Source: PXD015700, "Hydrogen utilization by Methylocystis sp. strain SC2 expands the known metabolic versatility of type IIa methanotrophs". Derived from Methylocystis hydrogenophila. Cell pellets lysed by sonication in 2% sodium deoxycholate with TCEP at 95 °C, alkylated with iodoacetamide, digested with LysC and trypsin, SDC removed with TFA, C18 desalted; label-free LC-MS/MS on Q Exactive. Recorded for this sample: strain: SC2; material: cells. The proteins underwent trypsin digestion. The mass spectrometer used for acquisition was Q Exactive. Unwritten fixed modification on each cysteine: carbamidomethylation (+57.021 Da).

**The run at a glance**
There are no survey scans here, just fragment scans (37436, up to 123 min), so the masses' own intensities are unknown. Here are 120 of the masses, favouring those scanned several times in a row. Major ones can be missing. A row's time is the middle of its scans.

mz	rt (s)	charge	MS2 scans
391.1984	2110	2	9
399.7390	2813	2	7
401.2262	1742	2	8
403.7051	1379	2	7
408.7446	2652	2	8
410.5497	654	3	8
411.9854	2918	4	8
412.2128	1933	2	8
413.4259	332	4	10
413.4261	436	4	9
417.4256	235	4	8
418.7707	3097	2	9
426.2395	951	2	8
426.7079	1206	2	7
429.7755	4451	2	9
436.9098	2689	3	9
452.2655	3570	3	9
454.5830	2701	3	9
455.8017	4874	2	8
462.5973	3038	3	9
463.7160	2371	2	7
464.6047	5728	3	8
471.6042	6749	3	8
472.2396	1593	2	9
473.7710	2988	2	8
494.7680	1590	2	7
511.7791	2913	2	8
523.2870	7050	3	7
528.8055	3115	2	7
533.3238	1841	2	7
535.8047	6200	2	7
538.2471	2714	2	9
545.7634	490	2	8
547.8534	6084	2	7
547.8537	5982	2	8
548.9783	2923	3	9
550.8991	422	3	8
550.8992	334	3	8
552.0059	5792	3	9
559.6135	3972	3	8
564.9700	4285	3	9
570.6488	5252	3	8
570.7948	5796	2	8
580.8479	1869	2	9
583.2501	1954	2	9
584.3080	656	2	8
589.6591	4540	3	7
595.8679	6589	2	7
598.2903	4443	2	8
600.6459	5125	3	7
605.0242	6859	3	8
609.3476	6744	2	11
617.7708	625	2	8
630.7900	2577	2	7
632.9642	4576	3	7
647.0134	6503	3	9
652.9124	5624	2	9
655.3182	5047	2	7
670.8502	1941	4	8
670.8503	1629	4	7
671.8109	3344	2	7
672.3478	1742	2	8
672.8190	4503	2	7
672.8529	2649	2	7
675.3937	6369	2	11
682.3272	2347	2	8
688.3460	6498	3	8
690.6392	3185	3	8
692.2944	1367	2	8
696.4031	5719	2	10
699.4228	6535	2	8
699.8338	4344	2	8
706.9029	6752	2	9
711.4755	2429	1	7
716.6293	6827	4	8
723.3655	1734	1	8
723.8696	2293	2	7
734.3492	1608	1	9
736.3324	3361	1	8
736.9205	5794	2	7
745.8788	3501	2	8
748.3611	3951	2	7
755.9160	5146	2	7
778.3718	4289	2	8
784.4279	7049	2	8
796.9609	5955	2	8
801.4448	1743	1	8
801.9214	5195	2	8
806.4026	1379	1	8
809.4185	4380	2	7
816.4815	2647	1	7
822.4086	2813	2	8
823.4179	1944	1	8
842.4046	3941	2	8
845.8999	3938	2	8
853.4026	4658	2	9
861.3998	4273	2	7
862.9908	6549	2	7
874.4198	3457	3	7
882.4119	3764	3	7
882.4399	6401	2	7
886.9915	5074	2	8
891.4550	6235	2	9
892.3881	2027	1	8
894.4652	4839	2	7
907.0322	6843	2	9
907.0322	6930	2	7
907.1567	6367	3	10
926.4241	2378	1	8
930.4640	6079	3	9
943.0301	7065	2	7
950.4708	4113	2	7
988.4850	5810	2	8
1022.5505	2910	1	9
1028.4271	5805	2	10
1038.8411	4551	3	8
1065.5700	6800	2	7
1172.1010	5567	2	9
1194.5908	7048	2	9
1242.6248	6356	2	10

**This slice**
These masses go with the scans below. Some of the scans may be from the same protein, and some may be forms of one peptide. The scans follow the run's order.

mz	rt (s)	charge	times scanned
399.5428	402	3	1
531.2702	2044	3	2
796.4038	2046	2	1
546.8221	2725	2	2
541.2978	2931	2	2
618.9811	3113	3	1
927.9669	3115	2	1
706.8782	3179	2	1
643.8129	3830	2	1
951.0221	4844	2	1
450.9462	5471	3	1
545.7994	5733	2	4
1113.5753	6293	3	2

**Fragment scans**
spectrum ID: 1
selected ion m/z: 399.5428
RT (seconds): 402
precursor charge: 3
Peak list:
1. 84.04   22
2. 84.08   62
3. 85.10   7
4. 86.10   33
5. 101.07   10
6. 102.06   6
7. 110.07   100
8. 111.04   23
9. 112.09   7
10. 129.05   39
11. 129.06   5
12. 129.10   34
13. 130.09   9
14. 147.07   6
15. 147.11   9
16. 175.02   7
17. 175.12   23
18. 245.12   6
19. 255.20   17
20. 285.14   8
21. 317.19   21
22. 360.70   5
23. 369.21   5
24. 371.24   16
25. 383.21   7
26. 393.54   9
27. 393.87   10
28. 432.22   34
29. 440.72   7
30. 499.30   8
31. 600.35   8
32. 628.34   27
Putative peptide: RTLQEHDAAR (99%)
What each peak is: y1 at 175.12 | y3 at 317.19 | y4 at 432.22 | y5²⁺ at 285.14 | b3 at 371.24 | b4 at 499.30 | b5 at 628.34 | b6²⁺ at 383.21 | b7²⁺ at 440.72 | a5 at 600.35 | precursor-H2O³⁺ at 393.54 | precursor-NH3³⁺ at 393.87 | imm E-H2O at 84.04 | imm L/I at 86.10 | imm Q at 101.07 | imm E at 102.06 | imm H at 110.07 | imm R-NH3 at 112.09

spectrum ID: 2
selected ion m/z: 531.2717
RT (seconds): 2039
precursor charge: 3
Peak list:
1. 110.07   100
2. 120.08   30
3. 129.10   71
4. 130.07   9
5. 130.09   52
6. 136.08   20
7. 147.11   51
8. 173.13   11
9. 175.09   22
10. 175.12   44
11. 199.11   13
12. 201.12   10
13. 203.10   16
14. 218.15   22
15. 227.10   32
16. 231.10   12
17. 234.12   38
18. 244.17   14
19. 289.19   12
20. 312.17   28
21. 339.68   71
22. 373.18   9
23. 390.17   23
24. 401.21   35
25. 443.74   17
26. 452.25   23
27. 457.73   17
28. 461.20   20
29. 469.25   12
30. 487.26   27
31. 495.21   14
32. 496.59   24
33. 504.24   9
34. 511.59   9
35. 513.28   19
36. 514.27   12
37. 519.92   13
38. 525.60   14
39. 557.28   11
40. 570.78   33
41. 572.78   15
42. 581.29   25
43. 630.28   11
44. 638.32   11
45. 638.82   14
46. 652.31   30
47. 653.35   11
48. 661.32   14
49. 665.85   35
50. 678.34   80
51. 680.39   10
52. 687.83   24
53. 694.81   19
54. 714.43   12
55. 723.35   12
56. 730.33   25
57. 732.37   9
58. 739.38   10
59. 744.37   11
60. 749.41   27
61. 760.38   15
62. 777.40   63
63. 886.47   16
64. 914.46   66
Putative peptide: NFYRPVHPEYAAK (99%)
What each peak is: y1 at 147.11 | y2 at 218.15 | y3 at 289.19 | y4 at 452.25 | y11²⁺ at 665.85 | y12²⁺ at 739.38 | b4 at 581.29 | b6 at 777.40 | b7 at 914.46 | b7²⁺ at 457.73 | b9²⁺ at 570.78 | b10²⁺ at 652.31 | b11²⁺ at 687.83 | b12²⁺ at 723.35 | y1-H2O at 129.10 | y1-NH3 at 130.09 | y2-NH3 at 201.12 | b6-NH3 at 760.38 | a2 at 234.12 | a6 at 749.41 | a7 at 886.47 | precursor-NH3³⁺ at 525.60 | internal-PE-CO at 199.11 | internal-PE at 227.10 | internal-PEY at 390.17 | internal-PEYA at 461.20 | imm H at 110.07 | imm F at 120.08 | imm Y at 136.08

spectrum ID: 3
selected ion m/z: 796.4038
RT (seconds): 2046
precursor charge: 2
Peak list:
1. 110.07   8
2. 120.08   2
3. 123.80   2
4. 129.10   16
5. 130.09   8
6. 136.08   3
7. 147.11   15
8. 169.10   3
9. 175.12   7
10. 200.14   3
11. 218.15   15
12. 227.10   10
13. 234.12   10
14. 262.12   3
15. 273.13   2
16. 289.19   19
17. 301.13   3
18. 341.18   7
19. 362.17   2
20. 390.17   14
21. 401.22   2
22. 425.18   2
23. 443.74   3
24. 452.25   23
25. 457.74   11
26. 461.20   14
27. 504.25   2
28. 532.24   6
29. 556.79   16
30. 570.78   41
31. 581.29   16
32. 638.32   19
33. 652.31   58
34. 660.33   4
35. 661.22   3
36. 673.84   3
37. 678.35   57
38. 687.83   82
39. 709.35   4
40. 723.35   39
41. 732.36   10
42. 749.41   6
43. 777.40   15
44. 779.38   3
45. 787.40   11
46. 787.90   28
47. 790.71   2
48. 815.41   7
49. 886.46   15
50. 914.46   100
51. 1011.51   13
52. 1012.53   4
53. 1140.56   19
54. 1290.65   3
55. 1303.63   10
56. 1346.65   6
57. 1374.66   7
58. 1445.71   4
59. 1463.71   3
The same neutral mass as scan 2, at another charge and at about the same time. The peaks in common include scan 2's b9²⁺, b10²⁺, b11²⁺, b12²⁺, y1, y2, y3 and y4.
Putative peptide: NFYRPVHPEYAAK (99%)
What each peak is: y1 at 147.11 | y2 at 218.15 | y3 at 289.19 | y4 at 452.25 | y7 at 815.41 | b2 at 262.12 | b3 at 425.18 | b4 at 581.29 | b5 at 678.35 | b6 at 777.40 | b7 at 914.46 | b7²⁺ at 457.74 | b8 at 1011.51 | b9 at 1140.56 | b9²⁺ at 570.78 | b10 at 1303.63 | b10²⁺ at 652.31 | b11 at 1374.66 | b11²⁺ at 687.83 | b12 at 1445.71 | b12²⁺ at 723.35 | y1-H2O at 129.10 | y1-NH3 at 130.09 | y2-H2O at 200.14 | b5-H2O at 660.33 | a2 at 234.12 | a6 at 749.41 | precursor-H2O²⁺ at 787.40 | precursor-NH3²⁺ at 787.90 | internal-PE at 227.10 | internal-PEY at 390.17 | internal-PEYA at 461.20 | internal-PEYAA at 532.24 | imm H at 110.07 | imm F at 120.08 | imm Y at 136.08

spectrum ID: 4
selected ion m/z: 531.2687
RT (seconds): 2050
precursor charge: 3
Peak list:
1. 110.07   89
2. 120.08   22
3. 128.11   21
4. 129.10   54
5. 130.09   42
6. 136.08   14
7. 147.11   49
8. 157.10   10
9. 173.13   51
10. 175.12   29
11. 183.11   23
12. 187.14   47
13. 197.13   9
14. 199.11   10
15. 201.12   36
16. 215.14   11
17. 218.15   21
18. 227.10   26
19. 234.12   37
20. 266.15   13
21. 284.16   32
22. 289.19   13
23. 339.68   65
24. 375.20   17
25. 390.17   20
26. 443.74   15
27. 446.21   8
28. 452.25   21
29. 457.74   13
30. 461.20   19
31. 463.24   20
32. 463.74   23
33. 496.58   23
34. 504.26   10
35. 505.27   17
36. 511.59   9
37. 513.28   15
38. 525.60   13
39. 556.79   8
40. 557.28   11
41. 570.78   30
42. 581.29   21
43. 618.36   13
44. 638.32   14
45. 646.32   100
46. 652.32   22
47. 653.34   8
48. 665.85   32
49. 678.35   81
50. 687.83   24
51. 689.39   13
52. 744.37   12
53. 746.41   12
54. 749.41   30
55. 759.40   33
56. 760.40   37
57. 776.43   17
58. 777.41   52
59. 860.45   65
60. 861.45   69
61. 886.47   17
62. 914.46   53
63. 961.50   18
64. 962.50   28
The same neutral mass as scan 3, at another charge and at about the same time. Recurring here: scan 3's b7²⁺, b9²⁺, b10²⁺, b11²⁺, y1, y2, y3 and y4.
Putative peptide: NFYRPVHPEYAAK (90%)
What each peak is: y1 at 147.11 | y2 at 218.15 | y3 at 289.19 | y4 at 452.25 | y11²⁺ at 665.85 | b4 at 581.29 | b6 at 777.41 | b7 at 914.46 | b7²⁺ at 457.74 | b9²⁺ at 570.78 | b10²⁺ at 652.32 | b11²⁺ at 687.83 | y1-H2O at 129.10 | y1-NH3 at 130.09 | y2-NH3 at 201.12 | b6-H2O at 759.40 | a2 at 234.12 | a6 at 749.41 | a7 at 886.47 | precursor-NH3³⁺ at 525.60 | internal-PV at 197.13 | internal-PE-CO at 199.11 | internal-PE at 227.10 | internal-PEY at 390.17 | internal-PEYA at 461.20 | imm H at 110.07 | imm F at 120.08 | imm Y at 136.08

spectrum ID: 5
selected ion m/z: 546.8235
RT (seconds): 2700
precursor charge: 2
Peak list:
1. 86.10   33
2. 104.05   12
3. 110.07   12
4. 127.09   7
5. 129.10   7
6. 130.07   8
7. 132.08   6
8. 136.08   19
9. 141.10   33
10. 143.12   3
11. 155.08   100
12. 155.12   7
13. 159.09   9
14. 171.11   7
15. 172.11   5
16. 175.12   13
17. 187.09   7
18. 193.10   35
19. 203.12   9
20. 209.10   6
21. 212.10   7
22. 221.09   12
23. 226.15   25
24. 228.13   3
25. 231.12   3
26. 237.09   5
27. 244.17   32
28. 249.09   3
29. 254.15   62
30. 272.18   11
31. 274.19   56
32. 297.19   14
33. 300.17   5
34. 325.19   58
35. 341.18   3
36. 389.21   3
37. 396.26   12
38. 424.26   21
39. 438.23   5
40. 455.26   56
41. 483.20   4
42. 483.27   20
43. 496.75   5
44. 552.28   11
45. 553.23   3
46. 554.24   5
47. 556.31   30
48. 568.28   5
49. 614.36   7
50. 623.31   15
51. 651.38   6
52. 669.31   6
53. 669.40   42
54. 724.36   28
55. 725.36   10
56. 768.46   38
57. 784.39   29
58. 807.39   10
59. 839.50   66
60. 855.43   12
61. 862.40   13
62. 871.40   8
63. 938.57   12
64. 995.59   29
Putative peptide: PGVAVITPNPK (99%)
What each peak is: y2 at 244.17 | y4 at 455.26 | y5 at 556.31 | y7 at 768.46 | y8 at 839.50 | y9 at 938.57 | y10 at 995.59 | b2 at 155.08 | b3 at 254.15 | b4 at 325.19 | b5 at 424.26 | y1-H2O at 129.10 | y3-NH3 at 341.18 | y4-NH3 at 438.23 | y6-H2O at 651.38 | a2 at 127.09 | a3 at 226.15 | a4 at 297.19 | a5 at 396.26 | internal-VA-CO at 143.12 | internal-VA at 171.11 | internal-PN at 212.10 | internal-GVA at 228.13 | imm L/I at 86.10

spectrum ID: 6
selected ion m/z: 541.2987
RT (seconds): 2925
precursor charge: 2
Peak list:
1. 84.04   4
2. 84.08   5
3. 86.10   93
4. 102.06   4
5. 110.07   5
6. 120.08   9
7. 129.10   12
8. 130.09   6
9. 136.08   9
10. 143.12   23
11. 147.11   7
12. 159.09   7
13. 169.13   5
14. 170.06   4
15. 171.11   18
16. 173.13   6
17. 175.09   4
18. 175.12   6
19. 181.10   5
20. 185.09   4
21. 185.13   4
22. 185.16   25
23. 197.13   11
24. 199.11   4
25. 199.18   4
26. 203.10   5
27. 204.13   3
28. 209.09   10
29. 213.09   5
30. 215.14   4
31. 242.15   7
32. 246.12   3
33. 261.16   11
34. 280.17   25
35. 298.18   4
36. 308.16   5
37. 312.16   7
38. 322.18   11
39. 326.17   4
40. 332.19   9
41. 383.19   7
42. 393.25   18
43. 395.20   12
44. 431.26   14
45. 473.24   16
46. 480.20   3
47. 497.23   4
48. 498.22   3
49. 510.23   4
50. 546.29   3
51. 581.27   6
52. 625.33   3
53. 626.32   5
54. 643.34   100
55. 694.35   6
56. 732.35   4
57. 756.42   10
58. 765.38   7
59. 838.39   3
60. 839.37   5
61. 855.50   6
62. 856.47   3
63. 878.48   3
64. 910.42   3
Putative peptide: EPVIPDVANK (99%)
What each peak is: y1 at 147.11 | y2 at 261.16 | y3 at 332.19 | y4 at 431.26 | y5 at 546.29 | y6 at 643.34 | y6²⁺ at 322.18 | y7 at 756.42 | y8 at 855.50 | b3 at 326.17 | y1-H2O at 129.10 | y1-NH3 at 130.09 | y6-H2O at 625.33 | y6-NH3 at 626.32 | b2-H2O at 209.09 | b3-H2O at 308.16 | a1 at 102.06 | a2 at 199.11 | a3 at 298.18 | internal-VA-CO at 143.12 | internal-PV-CO at 169.13 | internal-VA at 171.11 | internal-PD-CO at 185.09 | internal-PV at 197.13 | internal-PD at 213.09 | internal-PDV at 312.16 | internal-PDVA at 383.19 | internal-PDVAN at 497.23 | imm E-H2O at 84.04 | imm K-NH3 at 84.08 | imm L/I at 86.10

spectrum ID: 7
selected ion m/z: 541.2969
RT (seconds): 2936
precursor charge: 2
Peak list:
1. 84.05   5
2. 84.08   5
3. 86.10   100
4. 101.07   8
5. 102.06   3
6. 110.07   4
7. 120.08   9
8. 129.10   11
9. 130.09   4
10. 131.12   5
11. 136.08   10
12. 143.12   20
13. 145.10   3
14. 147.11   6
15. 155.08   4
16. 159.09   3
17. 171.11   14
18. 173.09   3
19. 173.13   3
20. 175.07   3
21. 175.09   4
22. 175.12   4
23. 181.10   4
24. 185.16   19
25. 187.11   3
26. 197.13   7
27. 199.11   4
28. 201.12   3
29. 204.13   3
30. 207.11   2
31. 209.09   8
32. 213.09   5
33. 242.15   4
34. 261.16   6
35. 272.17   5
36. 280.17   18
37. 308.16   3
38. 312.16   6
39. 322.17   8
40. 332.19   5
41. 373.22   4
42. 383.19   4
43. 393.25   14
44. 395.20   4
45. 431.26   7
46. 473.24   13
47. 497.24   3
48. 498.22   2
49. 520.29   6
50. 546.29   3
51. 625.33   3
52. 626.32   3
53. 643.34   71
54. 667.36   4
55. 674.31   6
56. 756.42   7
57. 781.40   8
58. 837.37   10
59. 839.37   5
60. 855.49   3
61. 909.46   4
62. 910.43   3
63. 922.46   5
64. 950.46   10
The same precursor as scan 6 and at about the same time. The peaks in common include scan 6's y2, y3, y4, y5, y6, y6²⁺, y7 and y8.
Putative peptide: EPVIPDVANK (99%)
What each peak is: y1 at 147.11 | y2 at 261.16 | y3 at 332.19 | y4 at 431.26 | y5 at 546.29 | y6 at 643.34 | y6²⁺ at 322.17 | y7 at 756.42 | y8 at 855.49 | y1-H2O at 129.10 | y1-NH3 at 130.09 | y6-H2O at 625.33 | y6-NH3 at 626.32 | b2-H2O at 209.09 | b3-H2O at 308.16 | a1 at 102.06 | a2 at 199.11 | internal-VA-CO at 143.12 | internal-VA at 171.11 | internal-PV at 197.13 | internal-PD at 213.09 | internal-PDV at 312.16 | internal-PDVA at 383.19 | internal-PDVAN at 497.24 | imm E-H2O at 84.05 | imm K-NH3 at 84.08 | imm L/I at 86.10

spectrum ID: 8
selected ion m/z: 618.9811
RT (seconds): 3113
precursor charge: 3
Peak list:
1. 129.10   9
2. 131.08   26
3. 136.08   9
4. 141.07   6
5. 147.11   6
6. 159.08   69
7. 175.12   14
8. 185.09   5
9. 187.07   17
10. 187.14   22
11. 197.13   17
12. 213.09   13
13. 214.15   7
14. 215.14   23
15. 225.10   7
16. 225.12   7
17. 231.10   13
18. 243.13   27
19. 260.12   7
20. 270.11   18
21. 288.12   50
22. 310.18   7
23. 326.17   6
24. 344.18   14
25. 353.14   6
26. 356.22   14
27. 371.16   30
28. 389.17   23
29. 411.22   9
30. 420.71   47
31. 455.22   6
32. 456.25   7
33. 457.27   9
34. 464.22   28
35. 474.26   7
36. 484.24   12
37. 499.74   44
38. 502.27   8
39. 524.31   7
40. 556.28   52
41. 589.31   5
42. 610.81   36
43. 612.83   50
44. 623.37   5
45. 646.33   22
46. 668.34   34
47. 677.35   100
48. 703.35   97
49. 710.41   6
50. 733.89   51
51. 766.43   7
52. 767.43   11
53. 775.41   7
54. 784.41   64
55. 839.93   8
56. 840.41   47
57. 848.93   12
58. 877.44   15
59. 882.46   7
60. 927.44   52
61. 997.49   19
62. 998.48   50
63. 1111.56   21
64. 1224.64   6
Putative peptide: TGETIELLASHGGSGAQAR (99%)
What each peak is: y1 at 175.12 | y6 at 589.31 | y7 at 646.33 | y8 at 703.35 | y9 at 840.41 | y9²⁺ at 420.71 | y10 at 927.44 | y10²⁺ at 464.22 | y11 at 998.48 | y11²⁺ at 499.74 | y12 at 1111.56 | y12²⁺ at 556.28 | y13 at 1224.64 | y13²⁺ at 612.83 | y15²⁺ at 733.89 | y16²⁺ at 784.41 | y17²⁺ at 848.93 | y18²⁺ at 877.44 | b2 at 159.08 | b3 at 288.12 | b4 at 389.17 | y10-H2O²⁺ at 455.22 | y16-H2O²⁺ at 775.41 | y17-H2O²⁺ at 839.93 | b2-H2O at 141.07 | b3-H2O at 270.11 | b4-H2O at 371.16 | b5-H2O at 484.24 | a2 at 131.08 | a3 at 260.12 | internal-GE at 187.07 | internal-TI-CO at 187.14 | internal-TI-H2O at 197.13 | internal-ET-H2O at 213.09 | internal-TI at 215.14 | internal-SH at 225.10 | internal-IE-H2O at 225.12 | internal-ET at 231.10 | internal-IE at 243.13 | internal-ETI-H2O at 326.17 | internal-ETI at 344.18 | internal-IEL at 356.22

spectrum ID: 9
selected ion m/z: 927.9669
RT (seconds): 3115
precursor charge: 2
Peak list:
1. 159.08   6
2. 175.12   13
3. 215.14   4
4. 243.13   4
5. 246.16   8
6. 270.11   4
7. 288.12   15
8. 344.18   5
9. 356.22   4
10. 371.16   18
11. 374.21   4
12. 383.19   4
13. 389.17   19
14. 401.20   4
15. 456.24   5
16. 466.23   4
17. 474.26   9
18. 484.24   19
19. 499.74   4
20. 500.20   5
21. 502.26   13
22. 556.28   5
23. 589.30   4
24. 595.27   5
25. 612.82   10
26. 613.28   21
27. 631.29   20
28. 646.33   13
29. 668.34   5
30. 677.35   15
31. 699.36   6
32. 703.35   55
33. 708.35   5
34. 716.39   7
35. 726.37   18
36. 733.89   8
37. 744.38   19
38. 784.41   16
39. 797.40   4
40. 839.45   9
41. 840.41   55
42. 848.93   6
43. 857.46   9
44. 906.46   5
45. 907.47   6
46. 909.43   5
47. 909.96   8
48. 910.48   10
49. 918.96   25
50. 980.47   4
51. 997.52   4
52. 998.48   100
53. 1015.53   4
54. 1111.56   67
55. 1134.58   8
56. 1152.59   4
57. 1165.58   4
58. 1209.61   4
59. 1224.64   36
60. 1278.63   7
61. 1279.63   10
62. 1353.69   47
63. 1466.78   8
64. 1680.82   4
The same neutral mass as scan 8, in a different charge state and at about the same time. Shared peaks include that scan's y11²⁺, y12, y12²⁺, y13, y13²⁺, y15²⁺, y16²⁺ and y17²⁺.
Putative peptide: TGETIELLASHGGSGAQAR (99%)
What each peak is: y1 at 175.12 | y2 at 246.16 | y3 at 374.21 | y6 at 589.30 | y7 at 646.33 | y8 at 703.35 | y9 at 840.41 | y11 at 998.48 | y11²⁺ at 499.74 | y12 at 1111.56 | y12²⁺ at 556.28 | y13 at 1224.64 | y13²⁺ at 612.82 | y15 at 1466.78 | y15²⁺ at 733.89 | y16²⁺ at 784.41 | y17²⁺ at 848.93 | b2 at 159.08 | b3 at 288.12 | b4 at 389.17 | b6 at 631.29 | b7 at 744.38 | b8 at 857.46 | b10 at 1015.53 | b11 at 1152.59 | b12 at 1209.61 | b18 at 1680.82 | y10-H2O at 909.43 | y11-H2O at 980.47 | b3-H2O at 270.11 | b4-H2O at 371.16 | b5-H2O at 484.24 | b6-H2O at 613.28 | b7-H2O at 726.37 | b8-H2O at 839.45 | b10-H2O at 997.52 | b11-H2O at 1134.58 | b14-H2O²⁺ at 668.34 | a7 at 716.39 | precursor-H2O²⁺ at 918.96 | internal-TI at 215.14 | internal-IE at 243.13 | internal-ETI at 344.18 | internal-IEL at 356.22 | internal-GETI at 401.20

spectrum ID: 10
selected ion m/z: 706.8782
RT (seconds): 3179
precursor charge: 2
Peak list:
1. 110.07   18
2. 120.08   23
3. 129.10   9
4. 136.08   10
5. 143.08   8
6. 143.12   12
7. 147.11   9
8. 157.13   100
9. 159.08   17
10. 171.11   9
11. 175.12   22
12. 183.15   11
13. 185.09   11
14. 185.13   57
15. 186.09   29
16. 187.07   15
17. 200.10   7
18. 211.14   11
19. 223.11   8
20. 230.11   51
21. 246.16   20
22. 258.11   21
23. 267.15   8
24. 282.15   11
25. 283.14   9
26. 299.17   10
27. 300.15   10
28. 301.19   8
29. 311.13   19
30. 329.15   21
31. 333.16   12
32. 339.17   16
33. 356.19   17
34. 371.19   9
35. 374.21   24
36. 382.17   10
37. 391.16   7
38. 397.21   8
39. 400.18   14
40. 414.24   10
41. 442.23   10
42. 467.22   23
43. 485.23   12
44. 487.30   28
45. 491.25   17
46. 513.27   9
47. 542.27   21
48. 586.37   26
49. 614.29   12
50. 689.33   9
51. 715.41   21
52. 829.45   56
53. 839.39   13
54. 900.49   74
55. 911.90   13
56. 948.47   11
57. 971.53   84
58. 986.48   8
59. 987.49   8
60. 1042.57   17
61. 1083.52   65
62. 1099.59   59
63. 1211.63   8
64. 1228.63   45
Putative peptide: AIEGAAANEVLQAR (99%)
What each peak is: y1 at 175.12 | y2 at 246.16 | y3 at 374.21 | y4 at 487.30 | y5 at 586.37 | y6 at 715.41 | y7 at 829.45 | y8 at 900.49 | y9 at 971.53 | y10 at 1042.57 | y11 at 1099.59 | y12 at 1228.63 | b2 at 185.13 | b4 at 371.19 | b5 at 442.23 | b6 at 513.27 | a2 at 157.13 | a5 at 414.24 | internal-AA at 143.08 | internal-EG-CO at 159.08 | internal-AN at 186.09 | internal-EG at 187.07 | internal-QA at 200.10 | internal-EGA at 258.11 | internal-IEG-H2O at 282.15 | internal-IEG at 300.15 | internal-EGAA at 329.15

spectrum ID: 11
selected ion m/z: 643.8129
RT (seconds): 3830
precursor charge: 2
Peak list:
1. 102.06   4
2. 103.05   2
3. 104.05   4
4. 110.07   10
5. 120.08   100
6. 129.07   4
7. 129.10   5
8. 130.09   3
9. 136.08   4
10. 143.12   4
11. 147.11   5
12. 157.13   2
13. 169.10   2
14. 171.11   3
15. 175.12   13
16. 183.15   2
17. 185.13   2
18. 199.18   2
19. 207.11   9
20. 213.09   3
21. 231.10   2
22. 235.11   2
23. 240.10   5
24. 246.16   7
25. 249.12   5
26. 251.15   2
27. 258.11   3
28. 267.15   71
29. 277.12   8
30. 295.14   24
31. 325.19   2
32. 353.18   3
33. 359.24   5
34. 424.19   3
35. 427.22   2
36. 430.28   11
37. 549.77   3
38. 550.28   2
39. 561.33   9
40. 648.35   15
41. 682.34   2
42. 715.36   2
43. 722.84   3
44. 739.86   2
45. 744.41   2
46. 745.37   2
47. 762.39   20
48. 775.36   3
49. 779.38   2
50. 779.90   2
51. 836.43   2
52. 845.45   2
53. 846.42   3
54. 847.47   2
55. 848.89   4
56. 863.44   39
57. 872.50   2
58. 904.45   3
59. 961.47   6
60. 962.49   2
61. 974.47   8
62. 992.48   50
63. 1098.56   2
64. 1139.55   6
Putative peptide: unknown

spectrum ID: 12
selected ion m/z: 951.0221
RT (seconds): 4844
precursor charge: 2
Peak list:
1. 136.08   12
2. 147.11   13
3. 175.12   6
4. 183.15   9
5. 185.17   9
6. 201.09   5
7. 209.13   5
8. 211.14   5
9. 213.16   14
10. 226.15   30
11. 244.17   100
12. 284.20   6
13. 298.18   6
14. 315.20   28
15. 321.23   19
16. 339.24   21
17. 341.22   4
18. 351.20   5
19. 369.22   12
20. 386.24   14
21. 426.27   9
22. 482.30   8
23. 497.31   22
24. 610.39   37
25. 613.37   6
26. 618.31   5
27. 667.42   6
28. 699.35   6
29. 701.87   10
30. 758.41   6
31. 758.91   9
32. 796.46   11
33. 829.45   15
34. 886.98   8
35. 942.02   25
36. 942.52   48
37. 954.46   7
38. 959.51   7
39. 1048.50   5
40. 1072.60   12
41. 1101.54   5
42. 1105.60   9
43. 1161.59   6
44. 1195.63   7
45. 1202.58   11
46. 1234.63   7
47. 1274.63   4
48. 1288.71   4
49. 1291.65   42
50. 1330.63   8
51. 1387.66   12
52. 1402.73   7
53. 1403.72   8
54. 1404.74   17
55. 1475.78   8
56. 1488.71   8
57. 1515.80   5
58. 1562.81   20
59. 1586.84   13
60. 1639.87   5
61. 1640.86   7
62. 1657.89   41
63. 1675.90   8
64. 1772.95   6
Putative peptide: unidentified

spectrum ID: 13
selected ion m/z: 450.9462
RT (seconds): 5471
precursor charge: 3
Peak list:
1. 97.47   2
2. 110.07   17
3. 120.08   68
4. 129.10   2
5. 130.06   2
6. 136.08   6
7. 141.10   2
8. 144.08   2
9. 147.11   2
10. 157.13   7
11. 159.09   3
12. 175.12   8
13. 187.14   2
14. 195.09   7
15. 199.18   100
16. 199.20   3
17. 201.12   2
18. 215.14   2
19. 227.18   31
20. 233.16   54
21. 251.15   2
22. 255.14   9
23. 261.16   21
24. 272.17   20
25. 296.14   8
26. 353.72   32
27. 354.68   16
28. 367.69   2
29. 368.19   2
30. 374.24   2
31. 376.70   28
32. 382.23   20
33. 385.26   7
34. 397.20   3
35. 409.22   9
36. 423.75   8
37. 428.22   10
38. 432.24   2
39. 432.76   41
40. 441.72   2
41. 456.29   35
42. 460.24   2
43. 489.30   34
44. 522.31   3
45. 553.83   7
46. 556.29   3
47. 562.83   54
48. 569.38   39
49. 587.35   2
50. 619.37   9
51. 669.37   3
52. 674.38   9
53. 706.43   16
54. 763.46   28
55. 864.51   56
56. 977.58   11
Putative peptide: LLFLTGHLALPR (99%)
What each peak is: y1 at 175.12 | y2 at 272.17 | y3 at 385.26 | y4 at 456.29 | y5 at 569.38 | y6 at 706.43 | y6²⁺ at 353.72 | y7 at 763.46 | y7²⁺ at 382.23 | y8 at 864.51 | y8²⁺ at 432.76 | y9 at 977.58 | y9²⁺ at 489.30 | y10²⁺ at 562.83 | y11²⁺ at 619.37 | b2 at 227.18 | b3 at 374.24 | y2-NH3 at 255.14 | y8-H2O²⁺ at 423.75 | y10-H2O²⁺ at 553.83 | a2 at 199.18 | internal-LT-CO at 187.14 | internal-GH at 195.09 | internal-LT at 215.14 | internal-LF-CO at 233.16 | internal-HL at 251.15 | internal-LF at 261.16 | internal-TGH at 296.14 | internal-LTGH at 409.22 | imm H at 110.07 | imm F at 120.08

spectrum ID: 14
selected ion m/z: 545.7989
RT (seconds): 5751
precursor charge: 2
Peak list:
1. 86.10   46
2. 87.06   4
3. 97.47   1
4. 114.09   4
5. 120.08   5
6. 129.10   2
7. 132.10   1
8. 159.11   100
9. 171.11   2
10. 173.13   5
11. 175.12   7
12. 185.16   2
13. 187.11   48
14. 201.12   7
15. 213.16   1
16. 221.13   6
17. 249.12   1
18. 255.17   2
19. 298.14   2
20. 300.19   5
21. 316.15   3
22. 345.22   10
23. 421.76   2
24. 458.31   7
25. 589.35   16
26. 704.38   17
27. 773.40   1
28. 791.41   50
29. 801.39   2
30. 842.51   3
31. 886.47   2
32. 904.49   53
Putative peptide: SVLSDMLGLR (99%)
What each peak is: y1 at 175.12 | y3 at 345.22 | y4 at 458.31 | y5 at 589.35 | y6 at 704.38 | y7 at 791.41 | y8 at 904.49 | b2 at 187.11 | b3 at 300.19 | y7-H2O at 773.40 | y8-H2O at 886.47 | a2 at 159.11 | internal-LG at 171.11 | internal-LS-CO at 173.13 | internal-VL-CO at 185.16 | internal-LS at 201.12 | internal-VL at 213.16 | internal-LSD-H2O at 298.14 | internal-LSD at 316.15 | imm L/I at 86.10

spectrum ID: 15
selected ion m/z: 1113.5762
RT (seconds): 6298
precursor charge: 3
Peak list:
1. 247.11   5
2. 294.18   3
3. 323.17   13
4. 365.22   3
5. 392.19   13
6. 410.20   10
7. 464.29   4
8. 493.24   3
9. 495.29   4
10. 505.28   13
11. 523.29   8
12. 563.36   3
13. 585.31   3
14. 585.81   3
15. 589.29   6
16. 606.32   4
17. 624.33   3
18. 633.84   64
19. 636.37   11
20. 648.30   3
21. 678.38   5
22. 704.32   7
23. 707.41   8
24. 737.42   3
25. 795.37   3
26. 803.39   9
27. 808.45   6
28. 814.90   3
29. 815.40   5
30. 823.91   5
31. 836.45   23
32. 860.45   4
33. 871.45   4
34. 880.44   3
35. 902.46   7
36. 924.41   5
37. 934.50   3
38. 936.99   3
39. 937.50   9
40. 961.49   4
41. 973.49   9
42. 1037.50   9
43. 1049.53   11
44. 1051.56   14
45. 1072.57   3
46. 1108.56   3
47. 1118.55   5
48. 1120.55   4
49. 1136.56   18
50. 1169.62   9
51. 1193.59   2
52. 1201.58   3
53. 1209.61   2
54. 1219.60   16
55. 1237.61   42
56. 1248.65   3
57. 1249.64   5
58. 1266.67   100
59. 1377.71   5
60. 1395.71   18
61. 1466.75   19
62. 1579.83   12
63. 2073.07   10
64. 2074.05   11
Putative peptide: EFGADKFEIVTPPQSILAEPPVAVVDANADAK (99%)
What each peak is: y6 at 589.29 | y7 at 704.32 | y8 at 803.39 | y9 at 902.46 | y10 at 973.49 | y11 at 1072.57 | y12 at 1169.62 | y12²⁺ at 585.31 | y13 at 1266.67 | y13²⁺ at 633.84 | y14 at 1395.71 | y15 at 1466.75 | y16 at 1579.83 | y21²⁺ at 1051.56 | b6 at 648.30 | b7 at 795.37 | b8 at 924.41 | b9 at 1037.50 | b10 at 1136.56 | b11 at 1237.61 | b15²⁺ at 823.91 | b16²⁺ at 880.44 | b17²⁺ at 936.99 | b19 at 2073.07 | y13-H2O at 1248.65 | y13-NH3 at 1249.64 | y14-H2O at 1377.71 | b10-H2O at 1118.55 | b11-H2O at 1219.60 | b15-H2O²⁺ at 814.90 | b15-NH3²⁺ at 815.40 | b16-H2O²⁺ at 871.45 | a11 at 1209.61 | internal-PPV at 294.18 | internal-PPQ at 323.17 | internal-PPVA at 365.22 | internal-PPQS at 410.20 | internal-PPVAV at 464.29 | internal-PPQSI at 523.29 | internal-PPVAVV at 563.36 | internal-PPQSIL at 636.37 | y12²⁺ 13C at 585.81

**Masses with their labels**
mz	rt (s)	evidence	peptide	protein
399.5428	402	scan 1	RTLQEHDAAR	Dihydropteroate synthase (A0A3G8M5P3)
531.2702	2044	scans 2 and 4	NFYRPVHPEYAAK	Sulfate ABC transporter substrate-binding protein (A0ABX6EKU1)
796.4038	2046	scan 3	NFYRPVHPEYAAK	Sulfate ABC transporter substrate-binding protein (A0ABX6EKU1)
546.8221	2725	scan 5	PGVAVITPNPK	Sulfate ABC transporter substrate-binding protein (A0ABX6EKU1)
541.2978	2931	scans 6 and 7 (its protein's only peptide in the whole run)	EPVIPDVANK	nuoH (rests on one peptide)
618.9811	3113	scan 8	TGETIELLASHGGSGAQAR	Sulfate ABC transporter substrate-binding protein (A0ABX6EKU1)
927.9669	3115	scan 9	TGETIELLASHGGSGAQAR	Sulfate ABC transporter substrate-binding protein (A0ABX6EKU1)
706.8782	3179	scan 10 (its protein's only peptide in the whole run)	AIEGAAANEVLQAR	HupV protein (A0A3G8M8Q1) (rests on one peptide)
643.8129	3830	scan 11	unlabelled	-
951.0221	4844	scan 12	unlabelled	-
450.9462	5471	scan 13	LLFLTGHLALPR	Dihydropteroate synthase (A0A3G8M5P3)
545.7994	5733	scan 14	SVLSDMLGLR	YfhO family protein (A0ABX6EK74)
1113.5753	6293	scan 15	EFGADKFEIVTPPQSILAEPPVAVVDANADAK	Sulfate ABC transporter substrate-binding protein (A0ABX6EKU1)

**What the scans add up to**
- Scans 1 and 13: 2 peptides of Dihydropteroate synthase (EHO51_11420, A0A3G8M5P3, Methylocystis rosea). These scans cover residues 5-16 and 314-323 of its 473 residues.
- Scans 2, 3, 4, 5, 8, 9 and 15: 4 peptides of Sulfate ABC transporter substrate-binding protein (F7D13_13500, A0ABX6EKU1, Methylocystis rosea). These scans cover residues 61-79, 148-158, 232-263 and 288-300 of its 345 residues.